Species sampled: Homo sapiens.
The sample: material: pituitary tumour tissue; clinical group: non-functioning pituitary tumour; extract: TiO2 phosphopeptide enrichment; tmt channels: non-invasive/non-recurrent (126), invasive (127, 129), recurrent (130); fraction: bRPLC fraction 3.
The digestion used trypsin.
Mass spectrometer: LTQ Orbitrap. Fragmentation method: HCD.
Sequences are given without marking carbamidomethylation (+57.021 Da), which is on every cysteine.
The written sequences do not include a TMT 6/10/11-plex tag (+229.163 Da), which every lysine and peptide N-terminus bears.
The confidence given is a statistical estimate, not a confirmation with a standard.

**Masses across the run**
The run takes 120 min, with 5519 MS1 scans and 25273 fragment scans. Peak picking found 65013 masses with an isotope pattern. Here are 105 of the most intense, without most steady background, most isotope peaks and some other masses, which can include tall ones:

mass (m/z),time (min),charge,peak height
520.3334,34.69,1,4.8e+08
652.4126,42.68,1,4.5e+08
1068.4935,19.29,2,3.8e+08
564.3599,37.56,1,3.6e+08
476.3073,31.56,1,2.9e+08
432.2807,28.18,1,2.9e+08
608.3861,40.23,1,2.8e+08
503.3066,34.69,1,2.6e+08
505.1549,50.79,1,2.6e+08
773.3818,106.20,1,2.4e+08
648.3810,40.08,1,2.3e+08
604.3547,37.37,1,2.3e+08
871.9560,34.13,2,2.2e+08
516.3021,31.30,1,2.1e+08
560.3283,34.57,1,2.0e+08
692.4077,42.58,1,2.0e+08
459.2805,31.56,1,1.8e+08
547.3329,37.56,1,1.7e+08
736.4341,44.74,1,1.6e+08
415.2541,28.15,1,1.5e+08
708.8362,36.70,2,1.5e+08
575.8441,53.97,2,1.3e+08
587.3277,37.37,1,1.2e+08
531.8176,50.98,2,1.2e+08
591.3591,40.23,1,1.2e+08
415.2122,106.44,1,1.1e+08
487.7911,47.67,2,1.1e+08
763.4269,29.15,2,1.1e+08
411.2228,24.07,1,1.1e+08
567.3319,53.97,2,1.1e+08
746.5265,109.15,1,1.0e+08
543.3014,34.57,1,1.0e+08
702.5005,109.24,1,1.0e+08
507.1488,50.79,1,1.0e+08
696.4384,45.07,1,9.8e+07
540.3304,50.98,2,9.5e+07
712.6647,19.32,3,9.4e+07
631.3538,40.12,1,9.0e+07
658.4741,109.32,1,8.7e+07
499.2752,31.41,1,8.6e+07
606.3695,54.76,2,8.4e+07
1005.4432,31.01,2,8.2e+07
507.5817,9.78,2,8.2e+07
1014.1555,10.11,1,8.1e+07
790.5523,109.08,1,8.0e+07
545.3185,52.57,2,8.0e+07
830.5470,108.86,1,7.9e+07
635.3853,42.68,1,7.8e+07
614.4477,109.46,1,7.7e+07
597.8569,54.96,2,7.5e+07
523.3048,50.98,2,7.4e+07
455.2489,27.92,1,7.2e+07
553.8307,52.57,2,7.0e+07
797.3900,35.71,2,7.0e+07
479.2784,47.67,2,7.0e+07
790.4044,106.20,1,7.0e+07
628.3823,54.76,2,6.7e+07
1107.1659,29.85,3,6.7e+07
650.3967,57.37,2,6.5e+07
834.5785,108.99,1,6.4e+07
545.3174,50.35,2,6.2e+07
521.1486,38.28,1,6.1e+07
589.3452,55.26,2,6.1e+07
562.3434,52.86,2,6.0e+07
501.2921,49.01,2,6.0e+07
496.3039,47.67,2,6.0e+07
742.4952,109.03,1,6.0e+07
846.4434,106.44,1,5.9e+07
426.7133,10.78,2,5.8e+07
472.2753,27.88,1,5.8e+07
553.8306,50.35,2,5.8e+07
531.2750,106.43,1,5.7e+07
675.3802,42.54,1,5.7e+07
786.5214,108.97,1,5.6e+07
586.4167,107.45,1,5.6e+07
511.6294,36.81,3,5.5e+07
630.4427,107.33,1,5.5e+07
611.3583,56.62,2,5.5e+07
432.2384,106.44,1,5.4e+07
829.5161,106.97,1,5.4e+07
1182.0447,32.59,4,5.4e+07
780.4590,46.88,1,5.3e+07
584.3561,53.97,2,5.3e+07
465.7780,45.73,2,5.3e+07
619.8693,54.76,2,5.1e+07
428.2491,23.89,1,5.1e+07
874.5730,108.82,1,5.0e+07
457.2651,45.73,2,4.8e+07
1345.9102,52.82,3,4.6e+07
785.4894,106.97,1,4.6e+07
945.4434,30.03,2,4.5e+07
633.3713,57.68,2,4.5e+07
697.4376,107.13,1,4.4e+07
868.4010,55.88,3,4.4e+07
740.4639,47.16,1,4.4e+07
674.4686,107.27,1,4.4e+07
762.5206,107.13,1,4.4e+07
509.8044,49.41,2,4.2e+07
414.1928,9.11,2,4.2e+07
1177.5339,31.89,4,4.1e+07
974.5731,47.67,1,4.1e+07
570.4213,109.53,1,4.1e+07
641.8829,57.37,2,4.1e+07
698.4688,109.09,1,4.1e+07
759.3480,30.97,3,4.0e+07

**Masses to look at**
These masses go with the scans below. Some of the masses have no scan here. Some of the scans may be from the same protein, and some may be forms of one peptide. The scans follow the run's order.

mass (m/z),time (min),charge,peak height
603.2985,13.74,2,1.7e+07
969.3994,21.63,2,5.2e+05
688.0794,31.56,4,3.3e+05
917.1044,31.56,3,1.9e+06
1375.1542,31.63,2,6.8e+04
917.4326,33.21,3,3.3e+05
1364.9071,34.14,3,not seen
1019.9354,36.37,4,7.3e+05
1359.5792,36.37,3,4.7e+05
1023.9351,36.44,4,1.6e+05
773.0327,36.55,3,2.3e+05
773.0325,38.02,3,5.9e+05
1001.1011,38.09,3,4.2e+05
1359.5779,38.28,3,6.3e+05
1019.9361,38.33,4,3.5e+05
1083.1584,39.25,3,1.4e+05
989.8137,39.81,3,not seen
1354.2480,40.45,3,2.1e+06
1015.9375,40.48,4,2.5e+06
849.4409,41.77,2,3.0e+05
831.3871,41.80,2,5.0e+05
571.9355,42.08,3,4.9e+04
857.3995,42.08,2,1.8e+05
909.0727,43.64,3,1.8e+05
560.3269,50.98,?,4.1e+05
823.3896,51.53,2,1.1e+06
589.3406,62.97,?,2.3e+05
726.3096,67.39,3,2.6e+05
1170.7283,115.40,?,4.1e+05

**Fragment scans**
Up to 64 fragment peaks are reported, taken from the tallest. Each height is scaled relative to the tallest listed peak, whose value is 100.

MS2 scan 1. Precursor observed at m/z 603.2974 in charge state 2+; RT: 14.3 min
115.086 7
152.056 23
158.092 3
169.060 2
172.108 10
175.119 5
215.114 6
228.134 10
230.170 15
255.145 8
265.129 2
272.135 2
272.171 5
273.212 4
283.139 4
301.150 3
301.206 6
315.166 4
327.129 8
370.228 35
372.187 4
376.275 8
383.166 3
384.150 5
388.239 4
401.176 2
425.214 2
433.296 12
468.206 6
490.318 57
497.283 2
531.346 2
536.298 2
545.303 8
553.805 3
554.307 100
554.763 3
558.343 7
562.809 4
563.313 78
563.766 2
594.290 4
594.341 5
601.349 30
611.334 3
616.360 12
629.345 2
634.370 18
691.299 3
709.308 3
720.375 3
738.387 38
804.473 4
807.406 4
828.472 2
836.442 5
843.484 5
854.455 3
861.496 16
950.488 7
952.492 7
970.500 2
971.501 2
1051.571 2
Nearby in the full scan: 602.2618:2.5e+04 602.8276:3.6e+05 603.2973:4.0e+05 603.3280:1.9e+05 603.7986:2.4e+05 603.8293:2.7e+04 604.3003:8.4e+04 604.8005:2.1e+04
Peptide matches: {"AS[Phospho]PSGPQPR": 0.99}
Peak annotations:
175.119,y1
272.171,y2
497.283,y4
554.307,y5
738.387,y7
301.206,b1
468.206,b2
709.308,b5
158.092,y1-NH3
255.145,y2-NH3
720.375,y7-H2O
807.406,y8-H3PO4
370.228,b2-H3PO4
611.334,b5-H3PO4
691.299,b5-H2O
836.442,b7-H3PO4
273.212,a1
594.290,p-H2O++
283.139,GPQ internal
230.170,whole tag

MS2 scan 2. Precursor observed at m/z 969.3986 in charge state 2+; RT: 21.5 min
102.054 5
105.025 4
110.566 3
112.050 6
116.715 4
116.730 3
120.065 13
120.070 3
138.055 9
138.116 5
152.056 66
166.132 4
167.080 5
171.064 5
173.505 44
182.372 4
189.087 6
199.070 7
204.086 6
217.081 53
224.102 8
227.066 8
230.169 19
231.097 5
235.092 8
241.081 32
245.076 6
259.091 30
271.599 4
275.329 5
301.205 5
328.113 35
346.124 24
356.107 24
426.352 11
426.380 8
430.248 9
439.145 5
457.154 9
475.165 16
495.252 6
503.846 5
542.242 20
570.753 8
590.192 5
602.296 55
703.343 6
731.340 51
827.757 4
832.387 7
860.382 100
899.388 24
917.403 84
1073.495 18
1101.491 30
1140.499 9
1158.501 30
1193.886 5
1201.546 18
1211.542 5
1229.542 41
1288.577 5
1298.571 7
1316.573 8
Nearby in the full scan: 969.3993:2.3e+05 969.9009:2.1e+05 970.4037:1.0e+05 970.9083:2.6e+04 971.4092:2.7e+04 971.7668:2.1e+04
Peptide matches: {"AEGDEEGPSGASEEEDT": 0.99}
Peak annotations:
120.065,y1
235.092,y2
301.205,b1
430.248,b2
602.296,b4
731.340,b5
860.382,b6
917.403,b7
1101.491,b9
1158.501,b10
1229.542,b11
1316.573,b12
102.054,y1-H2O
217.081,y2-H2O
346.124,y3-H2O
475.165,y4-H2O
899.388,b7-H2O
1140.499,b10-H2O
1211.542,b11-H2O
1298.571,b12-H2O
703.343,a5
832.387,a6
1073.495,a9
1201.546,a11
1288.577,a12
227.066,DE-H2O internal
231.097,EE-CO internal
241.081,EE-H2O internal
245.076,DE internal
259.091,EE internal
230.169,whole tag

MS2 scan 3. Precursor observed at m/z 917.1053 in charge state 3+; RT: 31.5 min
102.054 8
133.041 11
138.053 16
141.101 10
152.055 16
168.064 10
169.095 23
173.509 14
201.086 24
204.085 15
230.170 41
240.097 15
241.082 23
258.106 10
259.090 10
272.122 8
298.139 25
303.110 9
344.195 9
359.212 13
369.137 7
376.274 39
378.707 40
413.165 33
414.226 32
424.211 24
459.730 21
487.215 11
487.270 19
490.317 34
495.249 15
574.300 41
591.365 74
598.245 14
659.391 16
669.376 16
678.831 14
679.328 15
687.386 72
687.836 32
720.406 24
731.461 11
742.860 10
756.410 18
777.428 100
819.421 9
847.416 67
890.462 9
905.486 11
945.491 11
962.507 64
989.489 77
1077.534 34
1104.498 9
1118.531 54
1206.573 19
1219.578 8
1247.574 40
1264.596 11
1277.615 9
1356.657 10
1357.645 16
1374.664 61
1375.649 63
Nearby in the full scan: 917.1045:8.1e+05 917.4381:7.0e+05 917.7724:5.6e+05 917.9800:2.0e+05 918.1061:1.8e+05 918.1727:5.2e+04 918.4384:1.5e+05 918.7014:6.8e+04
Peptide matches: {"EQSICAAEEQPAEDGQGETNK": 0.99}
Peak annotations:
376.274,y1
490.317,y2
591.365,y3
720.406,y4
777.428,y5
905.486,y6
962.507,y7
1077.534,y8
1206.573,y9
1277.615,y10
1374.664,y11
687.836,y11++
359.212,b1
487.270,b2
574.300,b3
687.386,b4
847.416,b5
989.489,b7
1118.531,b8
1247.574,b9
1356.657,y11-H2O
678.831,y11-H2O++
679.328,y11-NH3++
742.860,y12-H2O++
669.376,b4-H2O
659.391,a4
819.421,a5
1219.578,a9
141.101,PA-CO internal
169.095,PA internal
201.086,AE internal
240.097,EQ-H2O internal
241.082,EE-H2O internal
258.106,EQ internal
259.090,EE internal
272.122,AAE internal
298.139,PAE internal
303.110,CAA internal
413.165,PAED internal
598.245,PAEDGQ internal
102.054,imm E
133.041,imm C(cam)
230.170,whole tag

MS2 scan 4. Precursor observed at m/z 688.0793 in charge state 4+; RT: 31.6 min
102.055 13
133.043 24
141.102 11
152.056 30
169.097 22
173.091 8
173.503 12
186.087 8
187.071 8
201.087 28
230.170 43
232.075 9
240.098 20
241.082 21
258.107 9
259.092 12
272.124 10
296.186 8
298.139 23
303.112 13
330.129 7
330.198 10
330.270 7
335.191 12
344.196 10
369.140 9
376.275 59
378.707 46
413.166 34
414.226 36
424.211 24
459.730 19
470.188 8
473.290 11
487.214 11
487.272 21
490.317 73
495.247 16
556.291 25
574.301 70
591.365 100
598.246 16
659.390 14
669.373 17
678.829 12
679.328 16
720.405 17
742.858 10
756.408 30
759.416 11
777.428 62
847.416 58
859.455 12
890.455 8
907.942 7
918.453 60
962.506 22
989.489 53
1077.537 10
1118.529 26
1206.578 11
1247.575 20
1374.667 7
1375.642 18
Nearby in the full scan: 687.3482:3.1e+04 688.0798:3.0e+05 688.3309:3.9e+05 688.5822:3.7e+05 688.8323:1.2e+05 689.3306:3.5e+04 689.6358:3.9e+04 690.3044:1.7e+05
Same neutral mass as scan 3, in a different charge state and at about the same time. Recurring here: scan 3's y2, y3, y4, y5, y7, y8, y9 and y11.
Peptide matches: {"EQSICAAEEQPAEDGQGETNK": 0.99}
Peak annotations:
376.275,y1
490.317,y2
591.365,y3
296.186,y3++
720.405,y4
777.428,y5
962.506,y7
1077.537,y8
1206.578,y9
1374.667,y11
487.272,b2
574.301,b3
847.416,b5
918.453,b6
989.489,b7
1118.529,b8
1247.575,b9
1375.642,b10
473.290,y2-NH3
759.416,y5-H2O
678.829,y11-H2O++
679.328,y11-NH3++
742.858,y12-H2O++
556.291,b3-H2O
669.373,b4-H2O
890.455,a6
141.102,PA-CO internal
169.097,PA internal
173.091,AE-CO internal
186.087,GQ internal
187.071,GE internal
201.087,AE internal
232.075,CA internal
240.098,EQ-H2O internal
241.082,EE-H2O internal
258.107,EQ internal
259.092,EE internal
272.124,AAE internal
298.139,PAE internal
303.112,CAA internal
330.129,AEE internal
413.166,PAED internal
470.188,PAEDG internal
598.246,PAEDGQ internal
102.055,imm E
133.043,imm C(cam)
230.170,whole tag

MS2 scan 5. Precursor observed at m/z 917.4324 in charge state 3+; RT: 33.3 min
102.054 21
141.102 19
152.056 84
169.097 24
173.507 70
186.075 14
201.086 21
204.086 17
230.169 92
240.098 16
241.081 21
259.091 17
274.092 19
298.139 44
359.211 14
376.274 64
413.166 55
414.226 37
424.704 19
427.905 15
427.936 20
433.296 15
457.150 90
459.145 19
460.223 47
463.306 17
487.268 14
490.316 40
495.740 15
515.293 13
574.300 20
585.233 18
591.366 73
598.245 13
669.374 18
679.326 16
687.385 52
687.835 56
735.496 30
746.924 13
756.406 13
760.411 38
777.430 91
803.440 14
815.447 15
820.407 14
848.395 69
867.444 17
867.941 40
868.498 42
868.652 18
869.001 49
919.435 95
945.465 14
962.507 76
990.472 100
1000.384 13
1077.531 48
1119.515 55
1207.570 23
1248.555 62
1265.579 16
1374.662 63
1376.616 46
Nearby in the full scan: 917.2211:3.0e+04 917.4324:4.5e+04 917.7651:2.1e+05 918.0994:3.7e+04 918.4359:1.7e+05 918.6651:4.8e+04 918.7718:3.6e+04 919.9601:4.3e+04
Peptide matches: unknown

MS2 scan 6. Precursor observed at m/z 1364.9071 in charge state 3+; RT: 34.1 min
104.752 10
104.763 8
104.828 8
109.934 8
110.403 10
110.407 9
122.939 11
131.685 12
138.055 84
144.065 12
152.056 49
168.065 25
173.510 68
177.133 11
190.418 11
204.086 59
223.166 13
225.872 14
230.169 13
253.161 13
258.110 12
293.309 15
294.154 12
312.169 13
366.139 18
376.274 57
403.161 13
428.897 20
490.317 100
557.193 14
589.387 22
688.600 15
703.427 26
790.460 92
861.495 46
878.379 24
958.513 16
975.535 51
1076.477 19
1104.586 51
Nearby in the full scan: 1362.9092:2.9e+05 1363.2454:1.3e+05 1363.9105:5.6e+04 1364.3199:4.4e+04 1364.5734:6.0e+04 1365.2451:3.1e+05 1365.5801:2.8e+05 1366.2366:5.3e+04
Peptide matches: {"M[Oxidation]QEDEFDQGNQEQEDNSNAEM[Oxidation]EEENASNVNK": 0.90}
Peak annotations:
376.274,y1
490.317,y2
589.387,y3
703.427,y4
790.460,y5
861.495,y6
975.535,y7
1104.586,y8
878.379,b5
958.513,y7-NH3
1076.477,b7-CH4SO
258.110,QE internal
230.169,whole tag

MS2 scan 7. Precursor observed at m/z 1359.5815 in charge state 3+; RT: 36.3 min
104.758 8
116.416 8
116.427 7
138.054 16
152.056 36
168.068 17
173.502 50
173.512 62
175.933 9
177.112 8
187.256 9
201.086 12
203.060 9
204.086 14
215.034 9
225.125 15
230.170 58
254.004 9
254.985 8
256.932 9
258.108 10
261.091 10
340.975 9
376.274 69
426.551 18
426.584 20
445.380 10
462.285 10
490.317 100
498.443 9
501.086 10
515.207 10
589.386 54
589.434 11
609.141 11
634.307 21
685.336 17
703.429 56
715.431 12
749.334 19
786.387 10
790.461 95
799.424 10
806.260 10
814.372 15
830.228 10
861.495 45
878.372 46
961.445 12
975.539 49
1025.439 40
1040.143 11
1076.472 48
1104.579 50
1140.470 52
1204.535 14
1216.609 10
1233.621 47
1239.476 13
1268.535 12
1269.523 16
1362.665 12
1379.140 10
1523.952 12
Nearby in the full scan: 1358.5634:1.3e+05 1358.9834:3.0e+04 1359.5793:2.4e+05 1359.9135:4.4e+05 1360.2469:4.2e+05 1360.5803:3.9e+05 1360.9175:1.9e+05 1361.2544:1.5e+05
Against scan 6, this peptide measures about 15.98 Da lighter. Recurring here: scan 6's y1, y2, y3, y4, y5, y6, y7 and y8.
Peptide matches: {"M[Oxidation]QEDEFDQGNQEQEDNSNAEMEEENASNVNK": 0.99}
Peak annotations:
376.274,y1
490.317,y2
589.386,y3
703.429,y4
790.461,y5
861.495,y6
975.539,y7
1104.579,y8
1233.621,y9
1362.665,y10
634.307,b3
749.334,b4
878.372,b5
1025.439,b6
1140.470,b7
1268.535,b8
1216.609,y9-NH3
685.336,b4-CH4SO
814.372,b5-CH4SO
961.445,b6-CH4SO
1076.472,b7-CH4SO
1204.535,b8-CH4SO
201.086,AE internal
258.108,QE internal
261.091,EM internal
515.207,QEQE internal
230.170,whole tag

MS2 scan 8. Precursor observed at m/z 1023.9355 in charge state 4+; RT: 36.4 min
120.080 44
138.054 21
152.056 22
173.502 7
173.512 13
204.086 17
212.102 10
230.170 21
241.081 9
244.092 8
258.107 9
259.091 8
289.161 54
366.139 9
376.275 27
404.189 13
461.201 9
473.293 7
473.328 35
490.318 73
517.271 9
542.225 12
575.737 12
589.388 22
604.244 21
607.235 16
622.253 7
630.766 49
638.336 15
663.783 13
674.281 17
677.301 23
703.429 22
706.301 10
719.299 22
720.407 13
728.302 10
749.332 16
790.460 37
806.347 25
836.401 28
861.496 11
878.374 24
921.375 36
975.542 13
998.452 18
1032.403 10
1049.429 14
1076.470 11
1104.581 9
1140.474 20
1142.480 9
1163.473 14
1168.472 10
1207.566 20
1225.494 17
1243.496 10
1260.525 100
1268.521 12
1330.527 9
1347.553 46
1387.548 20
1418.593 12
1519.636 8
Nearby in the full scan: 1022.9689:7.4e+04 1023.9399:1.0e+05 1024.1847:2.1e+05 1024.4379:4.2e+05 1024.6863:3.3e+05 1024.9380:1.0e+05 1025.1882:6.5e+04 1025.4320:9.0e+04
The same neutral mass as scan 6, in a different charge state, but 2 min later. Shared peaks include scan 6's y1, y2, y3, y4, y5, y6, y7 and y8.
Peptide matches: {"M[Oxidation]QEDEFDQGNQEQEDNSNAEM[Oxidation]EEENASNVNK": 0.90}
Peak annotations:
376.275,y1
490.318,y2
589.388,y3
703.429,y4
790.460,y5
861.496,y6
975.542,y7
1104.581,y8
749.332,b4
878.374,b5
1140.474,b7
1268.521,b8
473.293,y2-NH3
1076.470,b7-CH4SO
120.080,imm F
230.170,whole tag

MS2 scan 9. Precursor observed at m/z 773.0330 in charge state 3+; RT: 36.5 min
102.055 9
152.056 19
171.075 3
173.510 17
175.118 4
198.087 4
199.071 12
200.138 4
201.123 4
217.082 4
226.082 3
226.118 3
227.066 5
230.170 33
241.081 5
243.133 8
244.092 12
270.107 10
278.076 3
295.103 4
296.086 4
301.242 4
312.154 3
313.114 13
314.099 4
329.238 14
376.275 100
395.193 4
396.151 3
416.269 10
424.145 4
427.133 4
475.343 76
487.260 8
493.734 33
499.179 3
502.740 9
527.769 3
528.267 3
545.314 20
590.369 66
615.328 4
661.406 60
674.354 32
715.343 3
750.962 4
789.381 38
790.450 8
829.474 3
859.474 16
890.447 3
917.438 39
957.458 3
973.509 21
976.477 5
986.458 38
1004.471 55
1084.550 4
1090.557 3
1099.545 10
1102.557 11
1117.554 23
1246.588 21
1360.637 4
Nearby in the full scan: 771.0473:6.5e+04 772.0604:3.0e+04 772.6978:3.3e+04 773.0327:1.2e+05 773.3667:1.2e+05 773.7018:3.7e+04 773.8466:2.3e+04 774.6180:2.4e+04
Peptide matches: {"VSEEDQSLENS[Phospho]EADVK": 0.99}
Peak annotations:
376.275,y1
475.343,y2
590.369,y3
661.406,y4
790.450,y5
329.238,b1
416.269,b2
545.314,b3
674.354,b4
789.381,b5
917.438,b6
1004.471,b7
1117.554,b8
1246.588,b9
1360.637,b10
859.474,y6-H3PO4
973.509,y7-H3PO4
487.260,y7-H3PO4++
1102.557,y8-H3PO4
986.458,b7-H2O
1099.545,b8-H2O
301.242,a1
976.477,a7
199.071,SE-H2O internal
201.123,SL internal
217.082,SE internal
243.133,LE internal
244.092,DQ internal
102.055,imm E
230.170,whole tag

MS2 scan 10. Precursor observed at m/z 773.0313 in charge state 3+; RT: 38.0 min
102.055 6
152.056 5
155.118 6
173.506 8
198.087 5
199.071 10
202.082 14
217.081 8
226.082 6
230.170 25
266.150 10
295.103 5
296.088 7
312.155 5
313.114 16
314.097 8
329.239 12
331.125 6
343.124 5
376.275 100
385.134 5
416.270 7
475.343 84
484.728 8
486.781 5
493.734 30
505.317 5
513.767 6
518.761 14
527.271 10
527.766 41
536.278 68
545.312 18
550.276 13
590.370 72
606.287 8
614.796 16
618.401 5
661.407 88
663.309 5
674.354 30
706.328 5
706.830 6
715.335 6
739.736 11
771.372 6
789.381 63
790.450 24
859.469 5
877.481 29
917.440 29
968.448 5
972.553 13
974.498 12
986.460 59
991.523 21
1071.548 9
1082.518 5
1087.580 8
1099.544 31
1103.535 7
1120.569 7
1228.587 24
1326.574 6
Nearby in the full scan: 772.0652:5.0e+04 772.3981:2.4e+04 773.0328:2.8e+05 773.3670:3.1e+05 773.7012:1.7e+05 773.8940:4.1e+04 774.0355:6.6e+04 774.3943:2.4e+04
The same precursor as scan 9. A modification may sit on another residue here, which would move the fragments between the two sites. The peaks in common include scan 9's b4, b5, b6, y1, y2, y3, y4 and y5.
Peptide matches: {"VSEEDQS[Phospho]LENSEADVK": 0.99}
Peak annotations:
376.275,y1
475.343,y2
590.370,y3
661.407,y4
790.450,y5
877.481,y6
991.523,y7
1120.569,y8
329.239,b1
416.270,b2
545.312,b3
674.354,b4
789.381,b5
917.440,b6
1326.574,b9
859.469,y6-H2O
974.498,y7-NH3
1103.535,y8-NH3
771.372,b5-H2O
986.460,b7-H3PO4
1099.544,b8-H3PO4
1228.587,b9-H3PO4
199.071,SE-H2O internal
202.082,NS internal
217.081,SE internal
313.114,ENS-H2O internal
331.125,ENS internal
102.055,imm E
230.170,whole tag

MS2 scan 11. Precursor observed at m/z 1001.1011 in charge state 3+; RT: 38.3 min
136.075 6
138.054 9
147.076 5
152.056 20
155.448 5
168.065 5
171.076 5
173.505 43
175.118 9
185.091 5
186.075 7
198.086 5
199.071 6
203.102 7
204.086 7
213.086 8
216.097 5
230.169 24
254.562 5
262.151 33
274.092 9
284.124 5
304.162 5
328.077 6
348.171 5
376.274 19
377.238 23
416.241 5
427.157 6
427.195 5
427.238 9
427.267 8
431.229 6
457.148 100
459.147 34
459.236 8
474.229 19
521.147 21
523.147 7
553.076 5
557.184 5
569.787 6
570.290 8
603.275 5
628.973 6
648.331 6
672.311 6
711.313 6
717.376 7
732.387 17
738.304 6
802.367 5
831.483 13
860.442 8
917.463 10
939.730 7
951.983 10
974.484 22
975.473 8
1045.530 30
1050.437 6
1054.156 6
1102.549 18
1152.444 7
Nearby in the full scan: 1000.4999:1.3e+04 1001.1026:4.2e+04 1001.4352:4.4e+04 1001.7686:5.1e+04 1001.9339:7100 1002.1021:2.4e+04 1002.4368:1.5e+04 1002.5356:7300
Peptide matches: {"FPSGNQGGAGPSQGSGGGTGGSVYTEDNDD": 0.60}
Peak annotations:
377.238,b1
732.387,b5
860.442,b6
917.463,b7
974.484,b8
1045.530,b9
1102.549,b10
136.075,imm Y
230.169,whole tag

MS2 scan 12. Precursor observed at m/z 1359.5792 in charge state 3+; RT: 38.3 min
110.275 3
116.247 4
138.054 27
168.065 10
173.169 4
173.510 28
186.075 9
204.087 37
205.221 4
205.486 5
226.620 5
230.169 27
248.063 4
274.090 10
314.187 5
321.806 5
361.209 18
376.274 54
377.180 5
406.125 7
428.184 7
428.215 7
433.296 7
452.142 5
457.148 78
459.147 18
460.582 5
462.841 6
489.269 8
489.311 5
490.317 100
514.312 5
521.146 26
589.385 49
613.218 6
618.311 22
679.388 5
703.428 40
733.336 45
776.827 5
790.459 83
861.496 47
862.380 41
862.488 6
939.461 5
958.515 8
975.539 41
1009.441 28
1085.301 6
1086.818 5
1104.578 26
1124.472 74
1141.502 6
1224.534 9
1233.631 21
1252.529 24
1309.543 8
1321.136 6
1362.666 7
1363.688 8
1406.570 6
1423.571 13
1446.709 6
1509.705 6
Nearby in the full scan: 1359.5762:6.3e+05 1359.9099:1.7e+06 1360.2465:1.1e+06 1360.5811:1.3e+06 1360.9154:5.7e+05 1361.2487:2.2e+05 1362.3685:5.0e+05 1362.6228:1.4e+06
The same precursor as scan 7, but 2 min later. A modification may sit on another residue here, which would move the fragments between the two sites. Shared peaks include that scan's y3, y4, y5, y6, y7, y8, y9 and y10.
Peptide matches: {"MQEDEFDQGNQEQEDNSNAEM[Oxidation]EEENASNVNK": 0.99}
Peak annotations:
376.274,y1
490.317,y2
589.385,y3
703.428,y4
790.459,y5
861.496,y6
975.539,y7
1104.578,y8
1233.631,y9
1362.666,y10
1509.705,y11
361.209,b1
489.269,b2
618.311,b3
733.336,b4
862.380,b5
1009.441,b6
1124.472,b7
1252.529,b8
1309.543,b9
958.515,y7-NH3
1406.570,b10-NH3
1224.534,a8
406.125,EM[Oxidation]E internal
230.169,whole tag

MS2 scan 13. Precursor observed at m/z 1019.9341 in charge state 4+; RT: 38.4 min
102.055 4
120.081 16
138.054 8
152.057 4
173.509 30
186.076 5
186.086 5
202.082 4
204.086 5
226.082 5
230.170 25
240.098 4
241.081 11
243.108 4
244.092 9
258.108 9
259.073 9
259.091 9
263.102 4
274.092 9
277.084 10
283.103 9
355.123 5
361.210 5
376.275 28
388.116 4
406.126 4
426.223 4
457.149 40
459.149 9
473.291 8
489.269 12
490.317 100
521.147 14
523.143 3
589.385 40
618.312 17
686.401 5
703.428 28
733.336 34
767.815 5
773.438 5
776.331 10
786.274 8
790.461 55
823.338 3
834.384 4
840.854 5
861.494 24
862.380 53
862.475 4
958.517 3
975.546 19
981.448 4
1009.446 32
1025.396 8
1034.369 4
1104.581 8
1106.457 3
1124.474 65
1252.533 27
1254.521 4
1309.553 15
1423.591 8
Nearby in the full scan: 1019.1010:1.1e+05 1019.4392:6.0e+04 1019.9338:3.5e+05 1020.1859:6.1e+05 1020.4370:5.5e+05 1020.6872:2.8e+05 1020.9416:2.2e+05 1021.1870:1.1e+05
Same neutral mass as scan 12, in a different charge state and at about the same time. Recurring here: scan 12's y1, y2, y3, y4, y5, y6, y7 and y8.
Peptide matches: {"MQEDEFDQGNQEQEDNSNAEM[Oxidation]EEENASNVNK": 0.99}
Peak annotations:
376.275,y1
490.317,y2
589.385,y3
703.428,y4
790.461,y5
861.494,y6
975.546,y7
1104.581,y8
361.210,b1
489.269,b2
618.312,b3
733.336,b4
862.380,b5
1009.446,b6
1124.474,b7
1252.533,b8
1309.553,b9
1423.591,b10
473.291,y2-NH3
686.401,y4-NH3
773.438,y5-NH3
958.517,y7-NH3
1254.521,y20-H2O++
1106.457,b7-H2O
834.384,a5
981.448,a6
186.086,QG internal
202.082,NS internal
240.098,QE-H2O internal
241.081,EE-H2O internal
243.108,NQ internal
244.092,DQ internal
258.108,QE internal
259.073,EM[Oxidation]-H2O internal
259.091,EE internal
263.102,FD internal
277.084,EM[Oxidation] internal
388.116,EM[Oxidation]E-H2O internal
406.126,EM[Oxidation]E internal
102.055,imm E
120.081,imm F
230.170,whole tag

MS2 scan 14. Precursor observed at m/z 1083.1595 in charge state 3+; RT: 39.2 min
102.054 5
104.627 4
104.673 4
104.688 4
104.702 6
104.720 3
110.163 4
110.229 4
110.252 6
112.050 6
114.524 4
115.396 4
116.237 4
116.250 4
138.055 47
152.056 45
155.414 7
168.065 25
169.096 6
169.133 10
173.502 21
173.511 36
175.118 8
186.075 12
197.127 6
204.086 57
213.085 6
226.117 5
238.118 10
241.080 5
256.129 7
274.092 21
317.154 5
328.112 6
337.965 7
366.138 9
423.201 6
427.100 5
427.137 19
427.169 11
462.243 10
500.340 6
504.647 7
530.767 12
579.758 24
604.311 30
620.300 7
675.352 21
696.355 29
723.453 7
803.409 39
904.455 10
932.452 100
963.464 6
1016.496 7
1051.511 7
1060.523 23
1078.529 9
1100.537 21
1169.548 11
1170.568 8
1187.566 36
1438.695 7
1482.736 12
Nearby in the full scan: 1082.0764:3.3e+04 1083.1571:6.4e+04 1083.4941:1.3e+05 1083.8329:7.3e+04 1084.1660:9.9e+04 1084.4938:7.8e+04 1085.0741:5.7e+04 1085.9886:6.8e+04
Peptide matches: {"TSADAQEPASPVVSPQQS[Phospho]PPTS[Phospho]PHTWR": 0.75, "TSADAQEPASPVVS[Phospho]PQQSPPTS[Phospho]PHTWR": 0.10, "TSADAQEPASPVVSPQQS[Phospho]PPT[Phospho]SPHTWR": 0.05}
Peak annotations (first sequence):
175.118,y1
462.243,y3
696.355,y5
579.758,y9++
604.311,b4
675.352,b5
803.409,b6
932.452,b7
1100.537,b9
1187.566,b10
1482.736,b13
963.464,y8-H3PO4
1060.523,y9-H3PO4
530.767,y9-H3PO4++
1169.548,b10-H2O
904.455,a7
169.096,PA internal
169.133,PV-CO internal
197.127,PV internal
226.117,PQ internal
238.118,PAS-H2O internal
256.129,PAS internal
102.054,imm E

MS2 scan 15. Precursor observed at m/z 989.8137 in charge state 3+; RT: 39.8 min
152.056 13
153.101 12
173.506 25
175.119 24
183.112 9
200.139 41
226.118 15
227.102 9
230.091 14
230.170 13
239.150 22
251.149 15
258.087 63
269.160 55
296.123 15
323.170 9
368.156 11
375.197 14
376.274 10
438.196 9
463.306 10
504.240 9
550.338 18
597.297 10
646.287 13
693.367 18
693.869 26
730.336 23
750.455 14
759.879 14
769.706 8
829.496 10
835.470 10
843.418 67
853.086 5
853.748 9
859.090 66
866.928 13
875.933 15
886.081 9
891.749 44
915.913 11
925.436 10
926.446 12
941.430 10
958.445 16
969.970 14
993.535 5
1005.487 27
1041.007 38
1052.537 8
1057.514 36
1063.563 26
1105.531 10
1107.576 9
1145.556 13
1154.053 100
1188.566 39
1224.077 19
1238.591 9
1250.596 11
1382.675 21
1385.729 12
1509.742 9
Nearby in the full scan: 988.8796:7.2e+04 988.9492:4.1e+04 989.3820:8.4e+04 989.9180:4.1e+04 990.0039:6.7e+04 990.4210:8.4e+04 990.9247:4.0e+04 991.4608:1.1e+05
Peptide matches: no reliable match

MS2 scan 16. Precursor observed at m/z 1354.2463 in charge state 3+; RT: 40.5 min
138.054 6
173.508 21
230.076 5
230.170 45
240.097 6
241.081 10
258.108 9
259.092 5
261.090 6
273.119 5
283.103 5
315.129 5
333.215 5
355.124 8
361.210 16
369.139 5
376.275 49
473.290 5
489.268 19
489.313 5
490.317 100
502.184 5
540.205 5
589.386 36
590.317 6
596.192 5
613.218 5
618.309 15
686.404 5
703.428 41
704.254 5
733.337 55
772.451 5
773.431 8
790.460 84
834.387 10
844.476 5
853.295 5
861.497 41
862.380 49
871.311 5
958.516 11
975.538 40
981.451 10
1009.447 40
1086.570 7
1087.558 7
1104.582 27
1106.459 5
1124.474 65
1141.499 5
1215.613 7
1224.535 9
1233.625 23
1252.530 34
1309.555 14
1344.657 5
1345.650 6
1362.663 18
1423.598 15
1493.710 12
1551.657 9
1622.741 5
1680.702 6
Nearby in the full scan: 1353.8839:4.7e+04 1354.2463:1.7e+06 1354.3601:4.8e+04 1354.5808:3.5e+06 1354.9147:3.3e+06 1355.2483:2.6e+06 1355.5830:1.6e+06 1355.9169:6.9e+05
Relative to scan 13, this peptide measures about 15.99 Da lighter. The peaks in common include scan 13's y1, y2, y3, y4, y5, y6, y7 and y8.
Peptide matches: {"MQEDEFDQGNQEQEDNSNAEMEEENASNVNK": 0.99}
Peak annotations:
376.275,y1
490.317,y2
589.386,y3
703.428,y4
790.460,y5
861.497,y6
975.538,y7
1104.582,y8
1233.625,y9
1362.663,y10
1493.710,y11
1622.741,y12
361.210,b1
489.268,b2
618.309,b3
733.337,b4
862.380,b5
1009.447,b6
1124.474,b7
1252.530,b8
1309.555,b9
1423.598,b10
1551.657,b11
1680.702,b12
473.290,y2-NH3
686.404,y4-NH3
772.451,y5-H2O
773.431,y5-NH3
844.476,y6-NH3
958.516,y7-NH3
1086.570,y8-H2O
1087.558,y8-NH3
1215.613,y9-H2O
1344.657,y10-H2O
1345.650,y10-NH3
1106.459,b7-H2O
333.215,a1
590.317,a3
834.387,a5
981.451,a6
1224.535,a8
230.076,DN internal
240.097,QE-H2O internal
241.081,EE-H2O internal
258.108,QE internal
259.092,EE internal
261.090,EM internal
273.119,SNA internal
315.129,NAE internal
230.170,whole tag

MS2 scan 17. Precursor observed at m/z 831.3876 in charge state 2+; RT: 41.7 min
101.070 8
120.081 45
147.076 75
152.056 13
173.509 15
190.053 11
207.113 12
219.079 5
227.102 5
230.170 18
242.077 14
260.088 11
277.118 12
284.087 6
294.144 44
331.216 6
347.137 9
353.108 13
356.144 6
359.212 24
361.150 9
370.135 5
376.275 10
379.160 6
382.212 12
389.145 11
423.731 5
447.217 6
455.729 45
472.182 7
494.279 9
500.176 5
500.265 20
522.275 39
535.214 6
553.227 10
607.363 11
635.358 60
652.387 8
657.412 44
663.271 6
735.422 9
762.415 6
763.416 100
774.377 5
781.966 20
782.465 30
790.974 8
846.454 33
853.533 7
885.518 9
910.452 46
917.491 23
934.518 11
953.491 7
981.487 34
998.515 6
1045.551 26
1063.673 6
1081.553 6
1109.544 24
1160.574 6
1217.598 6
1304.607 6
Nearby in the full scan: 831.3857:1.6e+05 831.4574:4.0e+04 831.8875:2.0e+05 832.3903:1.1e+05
Peptide matches: {"EYLQM[Oxidation]AQN[Deamidated]GSFQ": 0.95}
Peak annotations:
147.076,y1
294.144,y2
553.227,y5
359.212,b1
522.275,b2
635.358,b3
763.416,b4
910.452,b5
981.487,b6
1109.544,b7
277.118,y2-NH3
535.214,y5-H2O
663.271,y6-H2O
846.454,b5-CH4SO
917.491,b6-CH4SO
1045.551,b7-CH4SO
1160.574,b8-CH4SO
1217.598,b9-CH4SO
331.216,a1
494.279,a2
607.363,a3
735.422,a4
953.491,a6
1081.553,a7
219.079,M[Oxidation]A internal
242.077,N[Deamidated]GS-H2O internal
260.088,N[Deamidated]GS internal
347.137,QM[Oxidation]A internal
101.070,imm Q
120.081,imm F
230.170,whole tag

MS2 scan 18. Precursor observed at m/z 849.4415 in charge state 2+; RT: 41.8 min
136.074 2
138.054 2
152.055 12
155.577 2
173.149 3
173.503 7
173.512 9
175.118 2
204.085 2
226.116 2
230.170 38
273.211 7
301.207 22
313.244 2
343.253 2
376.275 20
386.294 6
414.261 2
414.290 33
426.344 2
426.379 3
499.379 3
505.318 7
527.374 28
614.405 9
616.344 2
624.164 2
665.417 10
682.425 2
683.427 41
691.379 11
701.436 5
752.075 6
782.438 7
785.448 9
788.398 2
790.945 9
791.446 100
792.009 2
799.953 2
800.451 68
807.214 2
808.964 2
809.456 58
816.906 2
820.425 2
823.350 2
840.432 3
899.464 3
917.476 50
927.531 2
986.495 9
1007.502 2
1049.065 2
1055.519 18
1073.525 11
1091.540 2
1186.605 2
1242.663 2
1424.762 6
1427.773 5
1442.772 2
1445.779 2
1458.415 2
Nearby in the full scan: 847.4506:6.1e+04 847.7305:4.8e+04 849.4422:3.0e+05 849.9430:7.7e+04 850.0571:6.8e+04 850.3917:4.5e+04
Peptide matches: {"ALLSS[Phospho]PEGEEK": 0.99}
Peak annotations:
376.275,y1
505.318,y2
691.379,y4
820.425,y5
917.476,y6
301.207,b1
414.290,b2
527.374,b3
614.405,b4
1007.502,b7
616.344,y3-H2O
899.464,y6-H2O
986.495,y7-H3PO4
1073.525,y8-H3PO4
1186.605,y9-H3PO4
683.427,b5-H3PO4
273.211,a1
386.294,a2
499.379,a3
800.451,p-H3PO4++
840.432,p-H2O++
230.170,whole tag

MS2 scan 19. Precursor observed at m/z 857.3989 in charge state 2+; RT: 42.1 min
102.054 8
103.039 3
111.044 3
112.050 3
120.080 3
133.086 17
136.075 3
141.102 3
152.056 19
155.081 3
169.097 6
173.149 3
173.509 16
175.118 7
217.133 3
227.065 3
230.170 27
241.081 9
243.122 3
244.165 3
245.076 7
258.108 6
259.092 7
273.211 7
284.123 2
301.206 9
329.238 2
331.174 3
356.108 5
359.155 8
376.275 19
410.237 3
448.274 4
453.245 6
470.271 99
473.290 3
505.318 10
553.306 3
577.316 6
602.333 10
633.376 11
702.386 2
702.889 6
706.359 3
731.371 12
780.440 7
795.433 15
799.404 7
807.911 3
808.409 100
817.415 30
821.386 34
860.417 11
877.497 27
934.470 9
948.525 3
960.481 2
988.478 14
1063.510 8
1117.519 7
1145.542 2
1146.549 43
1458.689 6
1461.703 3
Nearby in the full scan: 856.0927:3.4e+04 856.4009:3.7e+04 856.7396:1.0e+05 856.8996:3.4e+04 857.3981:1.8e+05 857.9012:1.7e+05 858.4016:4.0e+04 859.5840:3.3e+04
Peptide matches: {"AFEEDIET[Phospho]PPTR": 0.99}
Peak annotations:
175.118,y1
470.271,y4
301.206,b1
448.274,b2
577.316,b3
706.359,b4
821.386,b5
934.470,b6
1063.510,b7
453.245,y4-NH3
553.306,y5-H3PO4
795.433,y7-H3PO4
1146.549,b8-H3PO4
273.211,a1
808.409,p-H3PO4++
227.065,ED-H2O internal
241.081,EE-H2O internal
245.076,ED internal
259.092,EE internal
102.054,imm E
120.080,imm F
230.170,whole tag

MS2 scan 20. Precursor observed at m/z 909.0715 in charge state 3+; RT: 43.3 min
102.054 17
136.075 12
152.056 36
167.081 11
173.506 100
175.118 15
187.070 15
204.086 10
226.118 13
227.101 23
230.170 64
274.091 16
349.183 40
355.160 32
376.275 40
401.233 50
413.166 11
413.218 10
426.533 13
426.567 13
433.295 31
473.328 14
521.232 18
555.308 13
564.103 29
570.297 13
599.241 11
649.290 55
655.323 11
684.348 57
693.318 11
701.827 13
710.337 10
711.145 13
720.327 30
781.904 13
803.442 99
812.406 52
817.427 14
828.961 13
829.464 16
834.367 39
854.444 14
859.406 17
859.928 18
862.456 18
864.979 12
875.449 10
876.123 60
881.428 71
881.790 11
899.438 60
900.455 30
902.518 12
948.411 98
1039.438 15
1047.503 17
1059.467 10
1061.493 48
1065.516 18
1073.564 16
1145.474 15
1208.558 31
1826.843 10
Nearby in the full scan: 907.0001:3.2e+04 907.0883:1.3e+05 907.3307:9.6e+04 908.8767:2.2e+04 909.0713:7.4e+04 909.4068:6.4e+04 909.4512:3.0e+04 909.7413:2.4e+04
Peptide matches: {"GNPGEQSPS[Phospho]PEQFINNAGAGDSSR": 0.90, "GNPGEQS[Phospho]PSPEQFINNAGAGDSSR": 0.10}
Peak annotations (first sequence):
175.118,y1
349.183,y3
521.232,y5
649.290,y7
720.327,y8
834.367,y9
948.411,y10
1061.493,y11
1208.558,y12
401.233,b2
555.308,b4
684.348,b5
812.406,b6
899.438,b7
881.428,b7-H2O
1065.516,b9-H3PO4
1145.474,b9-H2O
187.070,GE internal
227.101,PE internal
355.160,PEQ internal
102.054,imm E
230.170,whole tag

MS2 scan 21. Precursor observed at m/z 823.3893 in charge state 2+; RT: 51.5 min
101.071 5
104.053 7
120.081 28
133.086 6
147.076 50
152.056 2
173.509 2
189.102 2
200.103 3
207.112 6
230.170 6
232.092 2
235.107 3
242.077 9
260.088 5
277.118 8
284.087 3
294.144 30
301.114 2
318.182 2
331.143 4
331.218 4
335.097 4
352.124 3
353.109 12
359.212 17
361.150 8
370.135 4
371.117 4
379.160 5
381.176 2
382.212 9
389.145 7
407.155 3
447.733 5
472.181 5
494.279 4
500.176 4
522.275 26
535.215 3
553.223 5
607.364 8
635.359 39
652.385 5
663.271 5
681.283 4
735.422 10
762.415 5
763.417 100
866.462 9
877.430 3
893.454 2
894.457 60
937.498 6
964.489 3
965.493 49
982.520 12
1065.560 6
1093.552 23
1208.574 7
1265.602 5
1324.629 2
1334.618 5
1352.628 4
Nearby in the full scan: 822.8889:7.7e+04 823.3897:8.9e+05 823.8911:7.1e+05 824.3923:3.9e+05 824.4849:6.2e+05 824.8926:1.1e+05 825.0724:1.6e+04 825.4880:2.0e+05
Against scan 17, this peptide measures about 16.00 Da lighter. Shared peaks include that scan's b1, b2, b3, b4, y1, y2 and y5. Moved by the same mass: scan 17's b5 to 894.457, b6 to 965.493, b7 to 1093.552.
Peptide matches: {"EYLQMAQN[Deamidated]GSFQ": 0.99}
Peak annotations:
147.076,y1
294.144,y2
381.176,y3
553.223,y5
681.283,y6
359.212,b1
522.275,b2
635.359,b3
763.417,b4
894.457,b5
965.493,b6
1093.552,b7
1208.574,b8
1265.602,b9
1352.628,b10
277.118,y2-NH3
535.215,y5-H2O
663.271,y6-H2O
877.430,b5-NH3
1334.618,b10-H2O
331.218,a1
494.279,a2
607.364,a3
735.422,a4
866.462,a5
937.498,a6
1065.560,a7
1324.629,a10
200.103,AQ internal
207.112,SF-CO internal
235.107,SF internal
242.077,N[Deamidated]GS-H2O internal
260.088,N[Deamidated]GS internal
301.114,QN[Deamidated]G internal
331.143,QMA internal
407.155,N[Deamidated]GSF internal
101.071,imm Q
104.053,imm M
120.081,imm F
230.170,whole tag

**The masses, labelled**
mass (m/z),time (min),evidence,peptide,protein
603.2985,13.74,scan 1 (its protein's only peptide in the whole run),AS[Phospho]PSGPQPR,TGFBR3L (rests on one peptide)
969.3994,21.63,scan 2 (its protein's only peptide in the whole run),AEGDEEGPSGASEEEDT,TRIM44 (rests on one peptide)
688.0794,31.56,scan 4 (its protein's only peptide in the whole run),EQSICAAEEQPAEDGQGETNK,SEC63 (rests on one peptide)
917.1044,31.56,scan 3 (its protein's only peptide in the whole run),EQSICAAEEQPAEDGQGETNK,SEC63 (rests on one peptide)
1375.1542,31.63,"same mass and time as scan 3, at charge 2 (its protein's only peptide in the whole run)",EQSICAAEEQPAEDGQGETNK,SEC63 (rests on one peptide)
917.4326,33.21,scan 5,unlabelled,-
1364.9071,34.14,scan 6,M[Oxidation]QEDEFDQGNQEQEDNSNAEM[Oxidation]EEENASNVNK,SPARCL1
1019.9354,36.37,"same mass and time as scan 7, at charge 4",M[Oxidation]QEDEFDQGNQEQEDNSNAEMEEENASNVNK,SPARCL1
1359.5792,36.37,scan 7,M[Oxidation]QEDEFDQGNQEQEDNSNAEMEEENASNVNK,SPARCL1
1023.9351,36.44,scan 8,M[Oxidation]QEDEFDQGNQEQEDNSNAEM[Oxidation]EEENASNVNK,SPARCL1
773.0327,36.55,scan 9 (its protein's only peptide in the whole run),VSEEDQSLENS[Phospho]EADVK,ABCA2 (rests on one peptide)
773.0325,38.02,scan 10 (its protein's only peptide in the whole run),VSEEDQS[Phospho]LENSEADVK,ABCA2 (rests on one peptide)
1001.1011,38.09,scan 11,FPSGNQGGAGPSQGSGGGTGGSVYTEDNDD (uncertain),"VCP, if the peptide is right"
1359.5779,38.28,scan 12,MQEDEFDQGNQEQEDNSNAEM[Oxidation]EEENASNVNK,SPARCL1
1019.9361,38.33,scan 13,MQEDEFDQGNQEQEDNSNAEM[Oxidation]EEENASNVNK,SPARCL1
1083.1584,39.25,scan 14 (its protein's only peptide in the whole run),TSADAQEPASPVVSPQQS[Phospho]PPTS[Phospho]PHTWR (site uncertain),REPS1 (rests on one peptide)
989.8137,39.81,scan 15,unlabelled,-
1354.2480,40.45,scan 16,MQEDEFDQGNQEQEDNSNAEMEEENASNVNK,SPARCL1
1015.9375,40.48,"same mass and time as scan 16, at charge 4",MQEDEFDQGNQEQEDNSNAEMEEENASNVNK,SPARCL1
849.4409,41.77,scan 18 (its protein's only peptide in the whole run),ALLSS[Phospho]PEGEEK,MYCBP2 (rests on one peptide)
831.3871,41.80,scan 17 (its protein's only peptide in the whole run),EYLQM[Oxidation]AQN[Deamidated]GSFQ,CARS1 (rests on one peptide)
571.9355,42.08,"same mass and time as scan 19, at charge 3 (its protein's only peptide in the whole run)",AFEEDIET[Phospho]PPTR,CHD7 (rests on one peptide)
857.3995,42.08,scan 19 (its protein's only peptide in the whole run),AFEEDIET[Phospho]PPTR,CHD7 (rests on one peptide)
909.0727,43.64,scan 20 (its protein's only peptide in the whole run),GNPGEQSPS[Phospho]PEQFINNAGAGDSSR (site uncertain),CEP41 (rests on one peptide)
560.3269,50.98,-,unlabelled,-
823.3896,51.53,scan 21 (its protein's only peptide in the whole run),EYLQMAQN[Deamidated]GSFQ,CARS1 (rests on one peptide)
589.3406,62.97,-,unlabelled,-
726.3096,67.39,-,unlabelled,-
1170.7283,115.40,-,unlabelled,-